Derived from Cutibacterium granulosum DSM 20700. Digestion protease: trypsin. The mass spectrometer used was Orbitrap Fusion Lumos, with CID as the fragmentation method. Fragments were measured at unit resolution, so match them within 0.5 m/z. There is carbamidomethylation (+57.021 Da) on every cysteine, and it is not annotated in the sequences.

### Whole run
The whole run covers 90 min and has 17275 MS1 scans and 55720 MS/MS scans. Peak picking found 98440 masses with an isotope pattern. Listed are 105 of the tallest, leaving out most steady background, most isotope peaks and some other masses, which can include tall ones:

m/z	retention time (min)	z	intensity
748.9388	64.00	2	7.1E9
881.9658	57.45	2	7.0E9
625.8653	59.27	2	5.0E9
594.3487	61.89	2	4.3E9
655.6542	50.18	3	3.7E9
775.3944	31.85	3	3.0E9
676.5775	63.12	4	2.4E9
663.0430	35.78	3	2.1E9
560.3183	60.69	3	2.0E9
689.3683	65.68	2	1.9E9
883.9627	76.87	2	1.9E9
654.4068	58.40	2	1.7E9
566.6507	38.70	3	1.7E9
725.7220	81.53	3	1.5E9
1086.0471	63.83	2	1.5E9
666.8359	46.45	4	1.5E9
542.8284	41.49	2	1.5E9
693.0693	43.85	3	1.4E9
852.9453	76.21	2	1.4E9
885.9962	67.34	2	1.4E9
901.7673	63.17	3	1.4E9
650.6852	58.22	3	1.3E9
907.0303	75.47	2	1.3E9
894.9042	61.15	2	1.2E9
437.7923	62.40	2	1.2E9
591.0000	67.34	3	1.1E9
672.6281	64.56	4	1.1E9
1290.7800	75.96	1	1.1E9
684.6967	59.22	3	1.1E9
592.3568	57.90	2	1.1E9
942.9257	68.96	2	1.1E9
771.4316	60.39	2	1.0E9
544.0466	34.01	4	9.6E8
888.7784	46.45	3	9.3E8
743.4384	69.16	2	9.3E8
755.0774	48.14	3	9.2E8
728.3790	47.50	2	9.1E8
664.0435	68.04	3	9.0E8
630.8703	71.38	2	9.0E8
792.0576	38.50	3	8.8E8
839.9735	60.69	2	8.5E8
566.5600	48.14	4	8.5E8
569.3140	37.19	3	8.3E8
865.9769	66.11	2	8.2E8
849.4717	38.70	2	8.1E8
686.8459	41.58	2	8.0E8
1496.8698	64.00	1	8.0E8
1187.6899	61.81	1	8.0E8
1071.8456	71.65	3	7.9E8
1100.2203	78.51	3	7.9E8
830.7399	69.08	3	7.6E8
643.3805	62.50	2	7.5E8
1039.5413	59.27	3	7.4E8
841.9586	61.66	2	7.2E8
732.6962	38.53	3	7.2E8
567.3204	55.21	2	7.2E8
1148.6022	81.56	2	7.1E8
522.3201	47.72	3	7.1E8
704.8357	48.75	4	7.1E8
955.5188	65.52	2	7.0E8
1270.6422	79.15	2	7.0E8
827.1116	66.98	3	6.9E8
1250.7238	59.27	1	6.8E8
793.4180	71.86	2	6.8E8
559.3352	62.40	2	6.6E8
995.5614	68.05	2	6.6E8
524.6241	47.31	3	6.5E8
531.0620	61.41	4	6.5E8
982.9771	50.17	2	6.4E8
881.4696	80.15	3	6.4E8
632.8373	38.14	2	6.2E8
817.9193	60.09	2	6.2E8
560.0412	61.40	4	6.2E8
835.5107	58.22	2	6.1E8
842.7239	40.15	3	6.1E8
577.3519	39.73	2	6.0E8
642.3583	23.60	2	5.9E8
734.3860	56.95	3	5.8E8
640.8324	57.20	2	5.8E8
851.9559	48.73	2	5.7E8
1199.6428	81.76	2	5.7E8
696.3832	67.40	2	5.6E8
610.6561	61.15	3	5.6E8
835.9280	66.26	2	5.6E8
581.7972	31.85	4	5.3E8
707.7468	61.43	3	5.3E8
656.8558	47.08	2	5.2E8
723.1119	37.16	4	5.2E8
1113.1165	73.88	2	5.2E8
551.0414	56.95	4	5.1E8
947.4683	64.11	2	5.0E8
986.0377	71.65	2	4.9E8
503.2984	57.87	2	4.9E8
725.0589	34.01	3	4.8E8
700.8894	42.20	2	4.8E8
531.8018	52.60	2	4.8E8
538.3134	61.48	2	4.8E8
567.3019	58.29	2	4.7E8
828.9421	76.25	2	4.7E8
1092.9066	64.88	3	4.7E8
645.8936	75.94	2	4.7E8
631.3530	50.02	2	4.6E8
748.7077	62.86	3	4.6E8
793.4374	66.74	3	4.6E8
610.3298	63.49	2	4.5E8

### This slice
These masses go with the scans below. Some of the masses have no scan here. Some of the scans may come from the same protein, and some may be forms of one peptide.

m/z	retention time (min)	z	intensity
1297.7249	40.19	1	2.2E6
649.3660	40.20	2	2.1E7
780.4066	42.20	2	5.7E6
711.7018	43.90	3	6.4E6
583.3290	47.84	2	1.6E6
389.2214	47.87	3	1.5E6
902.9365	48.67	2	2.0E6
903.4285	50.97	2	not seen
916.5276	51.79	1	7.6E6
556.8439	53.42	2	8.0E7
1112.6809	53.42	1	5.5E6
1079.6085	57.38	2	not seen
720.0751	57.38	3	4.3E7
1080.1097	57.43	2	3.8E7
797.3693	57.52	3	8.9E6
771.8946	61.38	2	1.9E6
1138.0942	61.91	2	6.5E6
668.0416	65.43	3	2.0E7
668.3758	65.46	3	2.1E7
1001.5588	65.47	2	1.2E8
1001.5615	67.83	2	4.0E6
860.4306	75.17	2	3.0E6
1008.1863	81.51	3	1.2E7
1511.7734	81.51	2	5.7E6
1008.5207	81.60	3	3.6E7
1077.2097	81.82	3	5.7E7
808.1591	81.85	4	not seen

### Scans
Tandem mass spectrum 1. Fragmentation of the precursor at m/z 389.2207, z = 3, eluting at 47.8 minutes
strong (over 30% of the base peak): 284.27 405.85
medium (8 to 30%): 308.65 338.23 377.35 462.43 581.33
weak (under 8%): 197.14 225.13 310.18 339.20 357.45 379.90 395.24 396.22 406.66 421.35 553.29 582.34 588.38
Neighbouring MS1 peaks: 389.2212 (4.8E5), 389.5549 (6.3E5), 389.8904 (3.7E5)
Peak annotations: y(5)^2 284.27, y(6)^2 +W 377.35, y(7)^2 +G 405.85, y(8)^2 +L 462.43, y(8)^3 308.65, b(2)-H2O 225.13, b(3)-H2O 338.23, b(5)-H2O 581.33, b(5)-H2O isotope 582.34
What it could be: {"ELLGWAHALR": 0.90}

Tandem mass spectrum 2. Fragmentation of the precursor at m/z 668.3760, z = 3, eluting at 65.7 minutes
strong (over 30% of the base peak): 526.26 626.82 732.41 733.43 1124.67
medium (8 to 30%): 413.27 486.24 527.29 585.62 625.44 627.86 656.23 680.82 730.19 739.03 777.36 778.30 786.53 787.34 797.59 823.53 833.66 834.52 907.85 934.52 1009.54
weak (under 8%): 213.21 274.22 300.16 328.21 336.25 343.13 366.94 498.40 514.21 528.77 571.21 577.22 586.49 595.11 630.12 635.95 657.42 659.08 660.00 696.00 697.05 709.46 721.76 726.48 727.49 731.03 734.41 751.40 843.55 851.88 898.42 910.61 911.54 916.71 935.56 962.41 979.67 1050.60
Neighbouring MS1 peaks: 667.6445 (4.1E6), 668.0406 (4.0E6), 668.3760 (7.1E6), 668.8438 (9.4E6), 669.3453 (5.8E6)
Peak annotations: y(8) 732.41, y(9) +T 833.66, y(10) +T 934.52, y(16)^2 739.03, y(19)^2 +ELI 916.71, b(3) +VAE 300.16, b(4) +L 413.27, b(6) +IV 625.44, b(7) +T 726.48, b(8) +A 797.59, b(9) +L 910.61, b(12)^2 +SAT 585.62, b(13)^2 +T 635.95, y(3)-NH3 274.22, y(17)-H2O^2 786.53, b(13)-H2O^2 626.82, a(5) 498.40, b(5) or b(11)-H2O^2 526.26, y(8) isotope 733.43, y(9) isotope 834.52, b(9) isotope 911.54, y(10) isotope 935.56
What it could be: {"VAELIVTALSATTPATTASGK as its M+1 isotope": 0.99}

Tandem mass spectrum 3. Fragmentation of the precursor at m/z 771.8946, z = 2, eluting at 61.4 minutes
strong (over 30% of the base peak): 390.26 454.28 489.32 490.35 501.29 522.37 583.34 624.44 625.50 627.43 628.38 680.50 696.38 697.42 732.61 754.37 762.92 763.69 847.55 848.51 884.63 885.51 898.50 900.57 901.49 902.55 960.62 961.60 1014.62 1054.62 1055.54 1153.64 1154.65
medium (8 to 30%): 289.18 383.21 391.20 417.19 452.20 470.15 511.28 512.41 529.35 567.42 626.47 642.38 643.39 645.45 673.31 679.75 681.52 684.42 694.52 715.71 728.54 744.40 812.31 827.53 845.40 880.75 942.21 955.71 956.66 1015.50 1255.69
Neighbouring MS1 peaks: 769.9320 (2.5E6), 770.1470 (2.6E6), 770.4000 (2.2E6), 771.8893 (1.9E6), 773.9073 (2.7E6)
Peak annotations: y(2) +NR 289.18, y(3) +T 390.26, y(4) +V 489.32, y(6) +GV 645.45, y(7) +S 732.61, y(8) +D 847.55, y(9) +L 960.62, b(5) 470.15, b(6) +L 583.34, b(7) +L 696.38, b(9) +DS 898.50, b(11) +GV 1054.62, b(12) +V 1153.64, b(5)-H2O 452.20, parent-H2O^2 762.92, y(3) isotope 391.20, y(8) isotope 848.51, b(11) isotope 1055.54
What it could be: {"[-17.0265]-QAESALLDSGVVTNR": 0.99}

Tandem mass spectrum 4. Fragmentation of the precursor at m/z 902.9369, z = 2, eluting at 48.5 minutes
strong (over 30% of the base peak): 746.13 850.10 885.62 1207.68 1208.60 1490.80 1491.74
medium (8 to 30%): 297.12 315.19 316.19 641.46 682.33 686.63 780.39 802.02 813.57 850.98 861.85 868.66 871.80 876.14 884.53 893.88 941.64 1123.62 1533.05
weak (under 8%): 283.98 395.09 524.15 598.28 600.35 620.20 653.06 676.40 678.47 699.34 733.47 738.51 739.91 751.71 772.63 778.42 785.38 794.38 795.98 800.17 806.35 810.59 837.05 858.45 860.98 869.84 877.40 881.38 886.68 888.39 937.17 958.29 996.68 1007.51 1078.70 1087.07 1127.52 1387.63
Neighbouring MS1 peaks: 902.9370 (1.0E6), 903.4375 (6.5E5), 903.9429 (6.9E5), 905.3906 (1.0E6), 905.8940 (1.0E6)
Peak annotations: y(6) 682.33, y(7) +W 868.66, y(9) +GA 996.68, y(11) +PN 1207.68, y(14) +PAD 1490.80, y(14)^2 746.13, b(3) +NSI 315.19, b(6) +PAD 598.28, b(11) 1123.62, b(13) +YT 1387.63, b(3)-H2O 297.12, b(7)-NH3 678.47, parent-H2O^2 893.88, y(7) isotope 869.84, y(11) isotope 1208.60, y(14) isotope 1491.74
What it could be: {"NSIPADPNGAWYTSGVR": 0.90}

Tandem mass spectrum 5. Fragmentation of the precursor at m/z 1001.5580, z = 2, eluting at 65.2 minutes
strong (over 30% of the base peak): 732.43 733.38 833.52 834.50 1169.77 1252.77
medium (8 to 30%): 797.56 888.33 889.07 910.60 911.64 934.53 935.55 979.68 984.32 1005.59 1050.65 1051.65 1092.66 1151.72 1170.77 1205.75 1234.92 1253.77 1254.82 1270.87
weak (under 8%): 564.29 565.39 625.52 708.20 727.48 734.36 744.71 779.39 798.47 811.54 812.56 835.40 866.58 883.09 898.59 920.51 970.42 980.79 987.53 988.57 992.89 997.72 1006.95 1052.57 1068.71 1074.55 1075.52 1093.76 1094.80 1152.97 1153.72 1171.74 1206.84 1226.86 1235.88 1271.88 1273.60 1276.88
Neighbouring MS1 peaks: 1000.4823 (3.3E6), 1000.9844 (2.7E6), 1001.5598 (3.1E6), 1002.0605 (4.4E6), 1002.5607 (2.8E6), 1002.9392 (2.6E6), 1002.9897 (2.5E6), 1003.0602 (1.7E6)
Peak annotations: y(6) 564.29, y(8) +PA 732.43, y(9) +T 833.52, y(10) +T 934.53, y(11) +A 1005.59, y(12) +S 1092.66, y(13) +L 1205.75, y(14) +A 1276.88, b(6) 625.52, b(8) +TA 797.56, b(9) +L 910.60, b(10) +S 997.72, b(11) +A 1068.71, b(12) +T 1169.77, b(13) +T 1270.87, y(11)-H2O 987.53, y(12)-H2O 1074.55, b(10)-H2O 979.68, b(11)-H2O 1050.65, b(12)-H2O 1151.72, b(13)-H2O 1252.77, y(8) isotope 733.38, b(8) isotope 798.47, y(9) isotope 834.50, y(10) isotope 935.55, b(10)-H2O isotope 980.79, b(11)-H2O isotope 1051.65, y(12) isotope 1093.76, b(12) isotope 1170.77, y(13) isotope 1206.84, b(13)-H2O isotope 1253.77, b(13) isotope 1271.88
What it could be: {"VAELIVTALSATTPATTASGK": 0.90}

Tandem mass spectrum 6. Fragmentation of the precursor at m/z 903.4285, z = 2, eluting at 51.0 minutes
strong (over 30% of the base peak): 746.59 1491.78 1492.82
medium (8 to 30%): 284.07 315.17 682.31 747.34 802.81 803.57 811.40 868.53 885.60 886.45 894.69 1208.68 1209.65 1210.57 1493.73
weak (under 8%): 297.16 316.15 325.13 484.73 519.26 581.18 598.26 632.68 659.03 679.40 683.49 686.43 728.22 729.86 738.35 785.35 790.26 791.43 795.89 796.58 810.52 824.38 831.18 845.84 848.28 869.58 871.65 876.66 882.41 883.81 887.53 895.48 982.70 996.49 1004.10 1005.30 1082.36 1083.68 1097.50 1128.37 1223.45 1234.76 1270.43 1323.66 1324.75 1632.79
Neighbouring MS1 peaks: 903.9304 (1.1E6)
Compared with scan 4, the neutral mass is about 0.98 Da heavier. Shared peaks include that scan's b(3), b(6), y(6), y(7), y(9) and y(14)^2.
Peak annotations: y(5) 519.26, y(6) +Y 682.31, y(7) +W 868.53, y(9) +GA 996.49, y(11) +PN[+0.9840] 1208.68, y(12) +D 1323.66, y(14) +PA 1491.78, y(14)^2 746.59, y(15)^2 +I 802.81, b(3) +NSI 315.17, b(6) +PAD 598.26, b(3)-H2O 297.16, b(6)-NH3 581.18, parent-H2O^2 894.69, y(6) isotope 683.49, y(7) isotope 869.58, y(11) isotope 1209.65, y(12) isotope 1324.75, y(14) isotope 1492.82
What it could be: {"NSIPADPN[+0.9840]GAWYTSGVR": 0.95}

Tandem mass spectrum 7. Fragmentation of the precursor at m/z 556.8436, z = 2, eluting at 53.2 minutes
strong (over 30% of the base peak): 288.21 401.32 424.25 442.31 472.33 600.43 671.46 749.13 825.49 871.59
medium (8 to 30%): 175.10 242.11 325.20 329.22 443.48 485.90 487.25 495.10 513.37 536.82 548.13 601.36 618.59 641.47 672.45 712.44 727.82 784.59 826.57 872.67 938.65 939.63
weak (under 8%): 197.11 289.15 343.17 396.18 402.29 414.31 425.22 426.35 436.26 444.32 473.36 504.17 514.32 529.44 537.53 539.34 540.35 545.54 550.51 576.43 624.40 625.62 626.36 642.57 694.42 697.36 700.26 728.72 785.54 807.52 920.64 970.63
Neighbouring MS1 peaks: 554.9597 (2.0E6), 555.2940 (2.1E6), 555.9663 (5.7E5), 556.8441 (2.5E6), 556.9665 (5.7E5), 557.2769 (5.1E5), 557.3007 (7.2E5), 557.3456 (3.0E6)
Peak annotations: y(1) +R 175.10, y(2) +L 288.21, y(3) +I 401.32, y(4) +A 472.33, y(5) +Q 600.43, y(6) +A 671.46, y(7) +L 784.59, y(8) +S 871.59, y(9) +V 970.63, y(9)^2 485.90, b(3) +AAV 242.11, b(4) +S 329.22, b(5) +L 442.31, b(6) +A 513.37, b(7) +Q 641.47, b(8) +A 712.44, b(9) +I 825.49, b(10) +L 938.65, b(5)-H2O 424.25, b(7)-NH3 624.40, b(8)-H2O 694.42, b(9)-H2O 807.52, b(10)-H2O 920.64, a(5) 414.31, parent-H2O^2 548.13, y(3) isotope 402.29, b(5)-H2O isotope 425.22, b(5) isotope 443.48, y(4) isotope 473.36, b(6) isotope 514.32, y(5) isotope 601.36, b(7) isotope 642.57, y(6) isotope 672.45, y(7) isotope 785.54, b(9) isotope 826.57, y(8) isotope 872.67, b(10) isotope 939.63
What it could be: {"AAVSLAQAILR": 0.99}

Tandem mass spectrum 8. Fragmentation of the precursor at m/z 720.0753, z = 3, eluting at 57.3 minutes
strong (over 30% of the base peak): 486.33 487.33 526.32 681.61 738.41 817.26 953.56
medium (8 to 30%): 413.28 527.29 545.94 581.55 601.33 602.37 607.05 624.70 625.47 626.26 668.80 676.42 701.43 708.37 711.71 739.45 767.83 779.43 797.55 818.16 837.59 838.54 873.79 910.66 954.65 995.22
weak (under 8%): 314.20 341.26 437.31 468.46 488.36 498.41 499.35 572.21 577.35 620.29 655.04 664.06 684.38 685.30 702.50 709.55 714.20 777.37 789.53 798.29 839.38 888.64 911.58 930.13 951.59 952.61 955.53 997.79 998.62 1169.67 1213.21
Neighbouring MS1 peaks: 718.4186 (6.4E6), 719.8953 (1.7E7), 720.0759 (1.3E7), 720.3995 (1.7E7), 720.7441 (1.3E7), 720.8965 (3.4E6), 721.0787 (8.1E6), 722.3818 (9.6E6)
Relative to scan 5, the neutral mass is about 156.10 Da heavier. The peaks in common include that scan's b(6), b(8), b(9), b(10) and b(12). Moved by the same mass: scan 5's y(8) to 888.64 (y(9) here).
Peak annotations: y(9) 888.64, y(11)^2 +TT 545.94, y(12)^2 +A 581.55, y(13)^2 +S 624.70, y(14)^2 +L 681.61, y(16)^2 +TA 767.83, y(17)^2 +V 817.26, y(18)^2 +I 873.79, y(19)^2 +L 930.13, b(4) 413.28, b(5) +I 526.32, b(6) +V 625.47, b(8) +TA 797.55, b(9) +L 910.66, b(10) +S 997.79, b(12) +AT 1169.67, b(14)^2 +TP 684.38, y(6)-H2O 601.33, b(8)-H2O 779.43, a(5) 498.41, b(5) isotope 527.29, b(9) isotope 911.58, b(10) isotope 998.62
What it could be: {"VAELIVTALSATTPATTASGKR": 0.90}

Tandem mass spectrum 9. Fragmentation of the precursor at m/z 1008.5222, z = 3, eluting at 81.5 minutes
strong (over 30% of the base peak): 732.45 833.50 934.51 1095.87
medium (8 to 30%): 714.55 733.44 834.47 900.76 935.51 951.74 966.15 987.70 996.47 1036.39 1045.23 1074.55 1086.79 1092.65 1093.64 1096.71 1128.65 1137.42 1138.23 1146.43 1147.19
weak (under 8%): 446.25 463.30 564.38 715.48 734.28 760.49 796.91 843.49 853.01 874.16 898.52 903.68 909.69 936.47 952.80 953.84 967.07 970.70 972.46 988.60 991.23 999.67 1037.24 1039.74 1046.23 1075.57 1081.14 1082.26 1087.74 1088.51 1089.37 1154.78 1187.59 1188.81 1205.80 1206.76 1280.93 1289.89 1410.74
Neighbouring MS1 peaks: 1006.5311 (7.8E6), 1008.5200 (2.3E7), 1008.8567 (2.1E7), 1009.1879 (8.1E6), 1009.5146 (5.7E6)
Peak annotations: y(5) 463.30, y(6) +T 564.38, y(8) +PA 732.45, y(9) +T 833.50, y(10) +T 934.51, y(12) +SA 1092.65, y(13) +L 1205.80, b(16)^2 874.16, b(17)^2 +A 909.69, b(18)^2 +L 966.15, b(20)^2 +SA 1045.23, b(21)^2 +T 1095.87, b(22)^2 +T 1146.43, b(25)^2 +PAT 1280.93, y(11)-H2O 987.70, y(12)-H2O 1074.55, y(13)-H2O 1187.59, b(17)-H2O^2 900.76, b(21)-H2O^2 1086.79, y(23)^2 or b(22)-H2O^2 1137.42, y(8) isotope 733.44, y(9) isotope 834.47, y(10) isotope 935.51, y(12) isotope 1093.64, y(13) isotope 1206.76
What it could be: {"GFGPDEFDRVAELIVTALSATTPATTASGK as its M+1 isotope": 0.90}

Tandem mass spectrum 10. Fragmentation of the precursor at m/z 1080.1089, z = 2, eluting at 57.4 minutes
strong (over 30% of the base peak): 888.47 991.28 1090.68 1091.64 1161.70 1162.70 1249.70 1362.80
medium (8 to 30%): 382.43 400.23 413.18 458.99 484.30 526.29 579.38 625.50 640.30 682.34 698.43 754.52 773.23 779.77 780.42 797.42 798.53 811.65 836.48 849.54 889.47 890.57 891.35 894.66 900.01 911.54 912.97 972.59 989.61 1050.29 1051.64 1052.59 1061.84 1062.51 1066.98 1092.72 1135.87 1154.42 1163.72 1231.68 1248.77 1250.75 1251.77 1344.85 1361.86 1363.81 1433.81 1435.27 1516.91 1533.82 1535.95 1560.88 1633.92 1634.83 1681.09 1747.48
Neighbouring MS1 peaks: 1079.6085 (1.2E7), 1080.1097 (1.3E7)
Peak annotations: y(9) 888.47, y(10) +T 989.61, y(11) +T 1090.68, y(12) +A 1161.70, y(13) +S 1248.77, y(14) +L 1361.86, y(16) +TA 1533.82, b(4) 413.18, b(5) +I 526.29, b(6) +V 625.50, b(8) +TA 797.42, y(10)-NH3 972.59, y(13)-NH3 1231.68, y(14)-NH3 1344.85, y(16)-NH3 1516.91, a(7) 698.43, b(8) isotope 798.53, y(9) isotope 889.47
What it could be: {"VAELIVTALSATTPATTASGKR as its M+1 isotope": 0.90}

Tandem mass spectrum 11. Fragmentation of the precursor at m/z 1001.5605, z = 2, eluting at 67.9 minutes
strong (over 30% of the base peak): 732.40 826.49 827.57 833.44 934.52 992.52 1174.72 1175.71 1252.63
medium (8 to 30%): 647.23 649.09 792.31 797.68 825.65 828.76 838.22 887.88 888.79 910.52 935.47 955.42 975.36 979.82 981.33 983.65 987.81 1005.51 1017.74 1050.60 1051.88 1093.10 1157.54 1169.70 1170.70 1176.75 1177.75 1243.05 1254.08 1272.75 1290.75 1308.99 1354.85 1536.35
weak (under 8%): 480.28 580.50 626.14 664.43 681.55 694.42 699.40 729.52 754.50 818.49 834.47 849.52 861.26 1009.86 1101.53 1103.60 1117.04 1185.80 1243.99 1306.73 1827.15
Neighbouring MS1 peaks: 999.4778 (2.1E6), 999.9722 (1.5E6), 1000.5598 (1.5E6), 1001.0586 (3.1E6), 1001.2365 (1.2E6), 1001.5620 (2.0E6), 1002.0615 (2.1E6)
The same precursor as scan 5, but 3 min later. Shared peaks include that scan's b(8), b(9), b(12), y(8), y(9), y(10) and y(11).
Peak annotations: y(8) 732.40, y(9) +T 833.44, y(10) +T 934.52, y(11) +A 1005.51, b(8) 797.68, b(9) +L 910.52, b(12) +SAT 1169.70, b(11)-H2O 1050.60, b(13)-H2O 1252.63, parent-H2O^2 992.52, y(9) isotope 834.47, y(10) isotope 935.47, b(12) isotope 1170.70
What it could be: {"VAELIVTALSATTPATTASGK": 0.90}

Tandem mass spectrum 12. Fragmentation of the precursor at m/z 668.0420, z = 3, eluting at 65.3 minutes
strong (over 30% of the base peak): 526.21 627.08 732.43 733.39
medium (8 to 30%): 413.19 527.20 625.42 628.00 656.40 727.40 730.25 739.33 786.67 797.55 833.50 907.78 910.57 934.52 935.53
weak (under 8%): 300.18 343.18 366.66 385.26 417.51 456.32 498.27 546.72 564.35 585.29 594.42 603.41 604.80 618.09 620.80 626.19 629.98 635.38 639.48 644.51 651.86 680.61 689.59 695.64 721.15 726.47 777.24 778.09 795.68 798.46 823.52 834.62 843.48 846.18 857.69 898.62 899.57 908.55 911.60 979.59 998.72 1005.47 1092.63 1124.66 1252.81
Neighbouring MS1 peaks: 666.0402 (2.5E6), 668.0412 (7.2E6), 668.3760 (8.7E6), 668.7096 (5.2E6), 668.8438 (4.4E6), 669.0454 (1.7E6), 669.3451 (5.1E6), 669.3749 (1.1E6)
Same neutral mass as scan 11, in a different charge state, but 3 min earlier. The peaks in common include that scan's b(8), b(9), y(8), y(9), y(10) and y(11).
Peak annotations: y(6) 564.35, y(7) +A 635.38, y(8) +P 732.43, y(9) +T 833.50, y(10) +T 934.52, y(11) +A 1005.47, y(12) +S 1092.63, y(12)^2 546.72, y(13)^2 +L 603.41, y(15)^2 +TA 689.59, y(16)^2 +V 739.33, y(17)^2 +I 795.68, b(3) +VAE 300.18, b(4) +L 413.19, b(6) +IV 625.42, b(7) +T 726.47, b(8) +A 797.55, b(9) +L 910.57, y(17)-H2O^2 786.67, y(19)-H2O^2 907.78, b(10)-H2O 979.59, b(13)-H2O^2 627.08, a(4) 385.26, b(5) or b(11)-H2O^2 526.21, y(8) isotope 733.39, b(8) isotope 798.46, y(9) isotope 834.62, b(9) isotope 911.60, y(10) isotope 935.53
What it could be: {"VAELIVTALSATTPATTASGK": 0.99}

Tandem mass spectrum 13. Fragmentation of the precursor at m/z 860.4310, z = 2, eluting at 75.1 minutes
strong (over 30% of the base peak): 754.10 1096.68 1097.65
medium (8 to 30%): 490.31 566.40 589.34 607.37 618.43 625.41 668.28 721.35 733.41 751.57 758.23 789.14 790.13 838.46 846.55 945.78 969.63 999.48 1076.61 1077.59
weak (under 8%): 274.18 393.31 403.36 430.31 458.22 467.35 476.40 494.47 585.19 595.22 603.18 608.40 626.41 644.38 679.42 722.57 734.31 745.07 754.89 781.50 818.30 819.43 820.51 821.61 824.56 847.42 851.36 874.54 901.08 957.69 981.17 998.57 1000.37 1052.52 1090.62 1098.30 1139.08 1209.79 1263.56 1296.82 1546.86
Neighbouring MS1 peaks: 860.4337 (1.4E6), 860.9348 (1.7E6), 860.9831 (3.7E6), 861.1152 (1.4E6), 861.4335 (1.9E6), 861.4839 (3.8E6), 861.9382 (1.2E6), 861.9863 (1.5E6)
Peak annotations: y(2) +VR 274.18, y(3) +E 403.36, y(4) +S 490.31, y(5) +Q 618.43, y(6) +D 733.41, y(7) +L 846.55, y(9) +MV 1076.61, y(12)^2 +LWW 781.50, b(4) 458.22, b(5) +W 644.38, b(7) +MV 874.54, b(8)-H2O 969.63, a(4) 430.31, y(6) isotope 734.31
What it could be: {"SALWWMVLDQSEVR": 0.90}

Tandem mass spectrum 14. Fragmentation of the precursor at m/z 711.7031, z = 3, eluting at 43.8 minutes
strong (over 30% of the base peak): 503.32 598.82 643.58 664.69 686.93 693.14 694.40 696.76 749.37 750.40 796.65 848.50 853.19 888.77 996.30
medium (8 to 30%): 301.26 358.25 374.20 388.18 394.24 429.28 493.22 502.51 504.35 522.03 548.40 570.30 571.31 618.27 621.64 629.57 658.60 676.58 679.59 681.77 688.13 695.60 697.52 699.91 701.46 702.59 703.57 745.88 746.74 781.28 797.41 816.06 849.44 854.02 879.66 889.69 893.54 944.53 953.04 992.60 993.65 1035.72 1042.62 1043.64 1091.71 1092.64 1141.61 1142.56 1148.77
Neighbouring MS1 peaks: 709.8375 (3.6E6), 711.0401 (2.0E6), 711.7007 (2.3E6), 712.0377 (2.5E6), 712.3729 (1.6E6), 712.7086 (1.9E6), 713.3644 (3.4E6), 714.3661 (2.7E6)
Peak annotations: y(3) +QAR 374.20, y(4) +E 503.32, y(5) +D 618.27, y(6) +M 749.37, y(7) +V 848.50, y(9) +GH 1042.62, y(9)^2 522.03, y(10) +V 1141.61, y(10)^2 571.31, y(13)^2 +HLV 745.88, y(14)^2 +T 796.65, y(15)^2 +L 853.19, y(16)^2 +A 888.77, y(18)^2 +SQ 996.30, y(18)^3 664.69, b(4) 358.25, b(5) +A 429.28, b(9) 893.54, b(10) +V 992.60, b(11) +V 1091.71, b(12) +G 1148.77, b(13)^2 +H 643.58, b(14)^2 +V 693.14, b(16)^2 +MD 816.06, b(18)^2 +EQ 944.53, y(4) isotope 504.35, y(6) isotope 750.40, y(7) isotope 849.44, y(9) isotope 1043.64, b(11) isotope 1092.64, y(10) isotope 1142.56
What it could be: {"AASQALTHLVVGHVMDEQAR": 0.99}

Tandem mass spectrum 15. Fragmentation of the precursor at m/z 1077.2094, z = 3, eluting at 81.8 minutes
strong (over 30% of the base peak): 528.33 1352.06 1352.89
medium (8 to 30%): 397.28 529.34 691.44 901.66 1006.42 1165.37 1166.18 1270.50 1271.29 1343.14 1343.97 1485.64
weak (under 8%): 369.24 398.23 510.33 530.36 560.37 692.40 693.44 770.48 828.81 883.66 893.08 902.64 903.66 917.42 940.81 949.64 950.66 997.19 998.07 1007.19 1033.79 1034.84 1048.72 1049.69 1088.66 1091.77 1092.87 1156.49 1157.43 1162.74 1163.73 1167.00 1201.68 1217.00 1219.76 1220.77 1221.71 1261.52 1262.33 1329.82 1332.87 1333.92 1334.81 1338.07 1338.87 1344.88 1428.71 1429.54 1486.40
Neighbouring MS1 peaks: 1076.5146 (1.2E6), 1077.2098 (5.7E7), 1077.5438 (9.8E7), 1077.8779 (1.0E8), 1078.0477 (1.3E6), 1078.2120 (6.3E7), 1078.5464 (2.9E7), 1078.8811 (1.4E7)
Peak annotations: y(5) 528.33, y(6) +Y 691.44, y(8) +PL 901.66, y(9) +F 1048.72, y(10) +N 1162.74, y(11) +G 1219.76, y(25)^2 1333.92, b(18)^2 949.64, b(19)^2 +L 1006.42, b(20)^2 +G 1034.84, b(21)^2 +N 1091.77, b(22)^2 +F 1165.37, b(24)^2 +PL 1270.50, b(25)^2 +Y 1352.06, b(28)^2 +PGL 1485.64, y(19)-H2O^2 1033.79, b(19)-H2O^2 997.19, b(25)-H2O^2 or b(25)-NH3^2 1343.14, y(5) isotope 529.34, y(6) isotope 692.40, y(8) isotope 902.64, y(9) isotope 1049.69, y(10) isotope 1163.73, y(11) isotope 1220.77
What it could be: {"YTIADGVAQQVHDAADELLGNFPLYPGLEL": 0.90}

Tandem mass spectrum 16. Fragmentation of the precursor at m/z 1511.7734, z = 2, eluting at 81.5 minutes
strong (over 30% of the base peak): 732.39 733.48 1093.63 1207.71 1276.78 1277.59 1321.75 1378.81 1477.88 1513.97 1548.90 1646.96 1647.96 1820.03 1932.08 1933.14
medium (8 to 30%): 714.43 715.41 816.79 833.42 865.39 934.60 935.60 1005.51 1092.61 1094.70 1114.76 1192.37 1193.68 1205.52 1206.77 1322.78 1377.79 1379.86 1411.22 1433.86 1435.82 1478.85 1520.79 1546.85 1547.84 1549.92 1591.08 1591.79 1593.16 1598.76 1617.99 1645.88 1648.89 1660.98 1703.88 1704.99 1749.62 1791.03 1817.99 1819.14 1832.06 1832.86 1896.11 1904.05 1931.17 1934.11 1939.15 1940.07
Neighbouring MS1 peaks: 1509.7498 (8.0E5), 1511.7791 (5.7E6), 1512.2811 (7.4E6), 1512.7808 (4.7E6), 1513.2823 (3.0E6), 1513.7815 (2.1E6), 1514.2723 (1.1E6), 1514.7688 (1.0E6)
Relative to scan 11, the neutral mass is about 1020.43 Da heavier. Recurring here: scan 11's y(8), y(9), y(10) and y(11). Shifted by that mass: scan 11's b(8) to 1817.99 (b(17) here), b(9) to 1931.17 (b(18) here).
Peak annotations: y(8) 732.39, y(9) +T 833.42, y(10) +T 934.60, y(11) +A 1005.51, y(12) +S 1092.61, y(13) +L 1205.52, y(14) +A 1276.78, y(15) +T 1377.79, y(19) 1832.06, b(8) 865.39, b(13) 1433.86, b(14) +I 1546.85, b(15) +V 1645.88, b(17) +TA 1817.99, b(18) +L 1931.17, y(8)-H2O 714.43, b(17) isotope 1819.14, y(19) isotope 1832.86
What it could be: {"GFGPDEFDRVAELIVTALSATTPATTASGK": 0.90}

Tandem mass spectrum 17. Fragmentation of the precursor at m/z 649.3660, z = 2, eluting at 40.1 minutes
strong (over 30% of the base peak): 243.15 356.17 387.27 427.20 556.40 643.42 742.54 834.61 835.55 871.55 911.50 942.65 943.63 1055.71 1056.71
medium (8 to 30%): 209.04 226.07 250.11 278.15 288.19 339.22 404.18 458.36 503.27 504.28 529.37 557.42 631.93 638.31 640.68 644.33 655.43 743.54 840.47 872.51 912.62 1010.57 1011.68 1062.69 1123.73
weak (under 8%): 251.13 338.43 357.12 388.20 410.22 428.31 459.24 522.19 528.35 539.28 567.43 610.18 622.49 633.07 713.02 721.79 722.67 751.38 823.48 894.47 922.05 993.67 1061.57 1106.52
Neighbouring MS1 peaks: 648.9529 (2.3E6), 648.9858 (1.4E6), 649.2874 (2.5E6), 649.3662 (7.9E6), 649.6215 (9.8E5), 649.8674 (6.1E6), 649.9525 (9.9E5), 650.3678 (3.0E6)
Peak annotations: y(2) +IR 288.19, y(3) +V 387.27, y(4) +A 458.36, y(5) +A 529.37, y(6) +N 643.42, y(7) +V 742.54, y(8) +E 871.55, y(9) +A 942.65, y(10) +L 1055.71, b(2) +NQ 243.15, b(3) +L 356.17, b(4) +A 427.20, b(5) +E 556.40, b(6) +V 655.43, b(8) +NA 840.47, b(9) +A 911.50, b(10) +V 1010.57, b(11) +I 1123.73, b(2)-NH3 226.07, b(3)-NH3 339.22, b(4)-NH3 410.22, b(5)-NH3 539.28, b(6)-NH3 638.31, b(7)-H2O 751.38, b(8)-NH3 823.48, b(9)-NH3 894.47, b(10)-NH3 993.67, parent-H2O^2 640.68, b(3) isotope 357.12, y(3) isotope 388.20, b(4) isotope 428.31, y(4) isotope 459.24, b(5) isotope 557.42, y(6) isotope 644.33, y(7) isotope 743.54, y(8) isotope 872.51, b(9) isotope 912.62, y(9) isotope 943.63, b(10) isotope 1011.68, y(10) isotope 1056.71
What it could be: {"NQLAEVNAAVIR": 0.99}

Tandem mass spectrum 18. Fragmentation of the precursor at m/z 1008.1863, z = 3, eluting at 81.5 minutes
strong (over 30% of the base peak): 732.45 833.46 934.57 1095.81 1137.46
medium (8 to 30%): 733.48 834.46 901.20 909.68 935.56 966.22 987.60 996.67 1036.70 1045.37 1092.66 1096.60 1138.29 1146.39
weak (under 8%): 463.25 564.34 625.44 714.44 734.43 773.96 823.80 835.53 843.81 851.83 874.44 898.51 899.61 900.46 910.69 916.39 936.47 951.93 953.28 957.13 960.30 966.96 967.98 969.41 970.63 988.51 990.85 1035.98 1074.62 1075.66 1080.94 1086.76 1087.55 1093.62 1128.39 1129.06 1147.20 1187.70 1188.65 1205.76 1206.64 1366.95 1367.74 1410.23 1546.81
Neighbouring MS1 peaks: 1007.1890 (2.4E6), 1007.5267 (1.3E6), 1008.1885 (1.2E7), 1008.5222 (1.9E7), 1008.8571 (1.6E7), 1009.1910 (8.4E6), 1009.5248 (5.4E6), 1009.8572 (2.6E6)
The same neutral mass as scan 16, at another charge and at about the same time. Recurring here: that scan's b(14), y(8), y(9), y(10), y(12) and y(13).
Peak annotations: y(5) 463.25, y(6) +T 564.34, y(8) +PA 732.45, y(9) +T 833.46, y(10) +T 934.57, y(12) +SA 1092.66, y(13) +L 1205.76, y(23)^2 1137.46, b(14) 1546.81, b(14)^2 773.96, b(17)^2 +VTA 909.68, b(18)^2 +L 966.22, b(20)^2 +SA 1045.37, b(21)^2 +T 1095.81, b(22)^2 +T 1146.39, b(27)^2 1366.95, y(11)-H2O 987.60, y(12)-H2O 1074.62, y(13)-H2O 1187.70, y(8) isotope 733.48, y(9) isotope 834.46, y(10) isotope 935.56, y(11)-H2O isotope 988.51, y(12) isotope 1093.62, y(13) isotope 1206.64
What it could be: {"GFGPDEFDRVAELIVTALSATTPATTASGK": 0.99}

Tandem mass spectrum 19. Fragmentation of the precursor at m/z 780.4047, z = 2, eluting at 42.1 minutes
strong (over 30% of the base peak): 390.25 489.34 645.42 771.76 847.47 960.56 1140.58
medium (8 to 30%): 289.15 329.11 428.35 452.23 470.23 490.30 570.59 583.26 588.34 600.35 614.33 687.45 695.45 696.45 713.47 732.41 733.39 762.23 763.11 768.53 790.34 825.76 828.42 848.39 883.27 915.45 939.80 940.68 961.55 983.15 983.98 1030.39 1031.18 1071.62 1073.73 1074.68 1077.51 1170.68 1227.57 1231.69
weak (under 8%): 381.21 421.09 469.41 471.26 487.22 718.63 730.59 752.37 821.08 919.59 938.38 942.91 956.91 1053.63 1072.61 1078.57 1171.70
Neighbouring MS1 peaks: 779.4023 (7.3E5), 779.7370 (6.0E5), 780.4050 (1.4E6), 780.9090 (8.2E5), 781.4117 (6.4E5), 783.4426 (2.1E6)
Relative to scan 3, the neutral mass is about 17.02 Da heavier. The peaks in common include scan 3's y(2), y(3), y(4), y(6), y(7), y(8) and y(9). Moved by the same mass: scan 3's b(5) to 487.22, b(6) to 600.35, b(7) to 713.47, b(9) to 915.45, b(11) to 1071.62.
Peak annotations: y(2) +NR 289.15, y(3) +T 390.25, y(4) +V 489.34, y(5) +V 588.34, y(6) +G 645.42, y(7) +S 732.41, y(8) +D 847.47, y(9) +L 960.56, y(10) +L 1073.73, y(12) +SA 1231.69, b(3) +QAE 329.11, b(5) +SA 487.22, b(6) +L 600.35, b(7) +L 713.47, b(8) +D 828.42, b(9) +S 915.45, b(11) +GV 1071.62, b(12) +V 1170.68, b(5)-H2O 469.41, b(5)-NH3 470.23, b(6)-NH3 583.26, b(7)-H2O 695.45, b(7)-NH3 696.45, b(11)-H2O 1053.63, parent-H2O^2 771.76, y(4) isotope 490.30, y(7) isotope 733.39, y(8) isotope 848.39, y(9) isotope 961.55, b(11) isotope 1072.61, y(10) isotope 1074.68, b(12) isotope 1171.70
What it could be: {"QAESALLDSGVVTNR": 0.99}

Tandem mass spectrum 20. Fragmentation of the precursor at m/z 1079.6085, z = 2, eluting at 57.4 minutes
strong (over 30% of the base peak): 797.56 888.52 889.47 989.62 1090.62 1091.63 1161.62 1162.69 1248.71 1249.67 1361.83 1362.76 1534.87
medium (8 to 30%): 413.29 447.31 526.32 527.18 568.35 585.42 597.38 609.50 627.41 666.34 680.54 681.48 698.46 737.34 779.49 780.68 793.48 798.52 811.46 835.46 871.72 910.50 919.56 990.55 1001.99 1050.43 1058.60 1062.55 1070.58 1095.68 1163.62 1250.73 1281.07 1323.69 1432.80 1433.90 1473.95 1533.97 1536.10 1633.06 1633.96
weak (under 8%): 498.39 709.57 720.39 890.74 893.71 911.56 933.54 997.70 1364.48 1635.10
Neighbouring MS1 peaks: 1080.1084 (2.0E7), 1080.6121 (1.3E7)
The same neutral mass as scan 8, in a different charge state and at about the same time. Recurring here: that scan's b(4), b(5), b(8), b(9), b(10) and y(9).
Peak annotations: y(4) 447.31, y(7) +TTA 720.39, y(9) +PA 888.52, y(10) +T 989.62, y(11) +T 1090.62, y(12) +A 1161.62, y(13) +S 1248.71, y(14) +L 1361.83, y(15) +A 1432.80, y(16) +T 1533.97, y(17) +V 1633.06, b(4) 413.29, b(5) +I 526.32, b(8) +VTA 797.56, b(9) +L 910.50, b(10) +S 997.70, b(7)-NH3 709.57, b(8)-H2O 779.49, b(9)-NH3 893.71, a(5) 498.39, a(6) 597.38, a(7) 698.46, parent-H2O^2 1070.58, b(8)-H2O isotope 780.68, b(8) isotope 798.52, y(9) isotope 889.47, b(9) isotope 911.56, y(10) isotope 990.55, y(11) isotope 1091.63, y(12) isotope 1162.69, y(13) isotope 1249.67, y(14) isotope 1362.76
What it could be: {"VAELIVTALSATTPATTASGKR": 0.99}

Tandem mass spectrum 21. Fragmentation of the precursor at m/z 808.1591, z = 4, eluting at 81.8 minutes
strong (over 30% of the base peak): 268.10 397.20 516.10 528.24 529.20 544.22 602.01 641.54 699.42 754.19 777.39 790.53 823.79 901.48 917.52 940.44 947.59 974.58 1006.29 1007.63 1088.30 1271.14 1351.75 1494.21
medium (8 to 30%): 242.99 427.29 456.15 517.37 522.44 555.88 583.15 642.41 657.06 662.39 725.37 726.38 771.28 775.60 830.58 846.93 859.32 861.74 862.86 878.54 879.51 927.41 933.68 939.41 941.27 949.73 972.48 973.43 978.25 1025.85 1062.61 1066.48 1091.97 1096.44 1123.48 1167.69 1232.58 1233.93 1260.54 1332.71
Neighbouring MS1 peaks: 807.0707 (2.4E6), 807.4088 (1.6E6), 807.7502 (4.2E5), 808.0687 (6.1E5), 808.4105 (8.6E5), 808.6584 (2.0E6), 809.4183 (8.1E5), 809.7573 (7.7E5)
The same neutral mass as scan 15, at another charge and at about the same time. Shared peaks include scan 15's b(18)^2, b(19)^2, b(25)^2, y(5) and y(8).
Peak annotations: y(5) 528.24, y(8) +PLY 901.48, y(12) 1332.71, b(15)^2 771.28, b(18)^2 +DEL 949.73, b(19)^2 +L 1006.29, b(25)^2 1351.75, b(18)-H2O^2 940.44, y(20)^2 or b(21)^2 1091.97
What it could be: {"YTIADGVAQQVHDAADELLGNFPLYPGLEL": 0.90}

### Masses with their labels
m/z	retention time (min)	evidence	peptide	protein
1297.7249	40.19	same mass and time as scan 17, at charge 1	NQLAEVNAAVIR	Lactate dehydrogenase (U1FCS9)
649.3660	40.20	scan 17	NQLAEVNAAVIR	Lactate dehydrogenase (U1FCS9)
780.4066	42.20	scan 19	QAESALLDSGVVTNR	glyA
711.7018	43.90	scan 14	AASQALTHLVVGHVMDEQAR	TetR family transcriptional regulator (U1F8X2)
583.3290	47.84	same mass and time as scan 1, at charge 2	ELLGWAHALR	TetR family transcriptional regulator (U1F8X2)
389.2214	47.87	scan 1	ELLGWAHALR	TetR family transcriptional regulator (U1F8X2)
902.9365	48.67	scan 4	NSIPADPNGAWYTSGVR	glyA
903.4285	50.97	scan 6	NSIPADPN[+0.9840]GAWYTSGVR	glyA
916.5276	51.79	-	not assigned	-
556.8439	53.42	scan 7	AAVSLAQAILR	Lactate dehydrogenase (U1FCS9)
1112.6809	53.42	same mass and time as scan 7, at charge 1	AAVSLAQAILR	Lactate dehydrogenase (U1FCS9)
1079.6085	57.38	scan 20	VAELIVTALSATTPATTASGKR	glyA
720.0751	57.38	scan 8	VAELIVTALSATTPATTASGKR	glyA
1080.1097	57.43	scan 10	VAELIVTALSATTPATTASGKR as its M+1 isotope	glyA
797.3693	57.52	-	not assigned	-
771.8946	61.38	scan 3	[-17.0265]-QAESALLDSGVVTNR	glyA
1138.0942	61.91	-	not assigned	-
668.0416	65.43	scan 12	VAELIVTALSATTPATTASGK	glyA
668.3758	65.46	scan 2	VAELIVTALSATTPATTASGK as its M+1 isotope	glyA
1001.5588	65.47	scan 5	VAELIVTALSATTPATTASGK	glyA
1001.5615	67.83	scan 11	VAELIVTALSATTPATTASGK	glyA
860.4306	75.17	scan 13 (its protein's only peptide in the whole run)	SALWWMVLDQSEVR	Uncharacterized protein (U1FGN0) (rests on one peptide)
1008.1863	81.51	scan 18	GFGPDEFDRVAELIVTALSATTPATTASGK	glyA
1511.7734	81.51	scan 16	GFGPDEFDRVAELIVTALSATTPATTASGK	glyA
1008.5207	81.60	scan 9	GFGPDEFDRVAELIVTALSATTPATTASGK as its M+1 isotope	glyA
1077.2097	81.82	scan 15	YTIADGVAQQVHDAADELLGNFPLYPGLEL	glyA
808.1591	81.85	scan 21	YTIADGVAQQVHDAADELLGNFPLYPGLEL	glyA

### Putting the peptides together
- Scans 1 and 14: 2 peptides of TetR family transcriptional regulator (H641_08620, U1F8X2). These scans cover residues 83-92 and 139-158 of its 202 residues.
- Scans 2, 3, 4, 5, 6, 8, 9, 10, 11, 12, 15, 16, 18, 19, 20 and 21: 6 peptides of Serine hydroxymethyltransferase (glyA, U1FBK2). These scans cover residues 384-415, 425-455 and 460-489 of its 489 residues.
- Scans 7 and 17: 2 peptides of Lactate dehydrogenase (H641_03168, U1FCS9). These scans cover residues 97-108 and 243-253 of its 321 residues.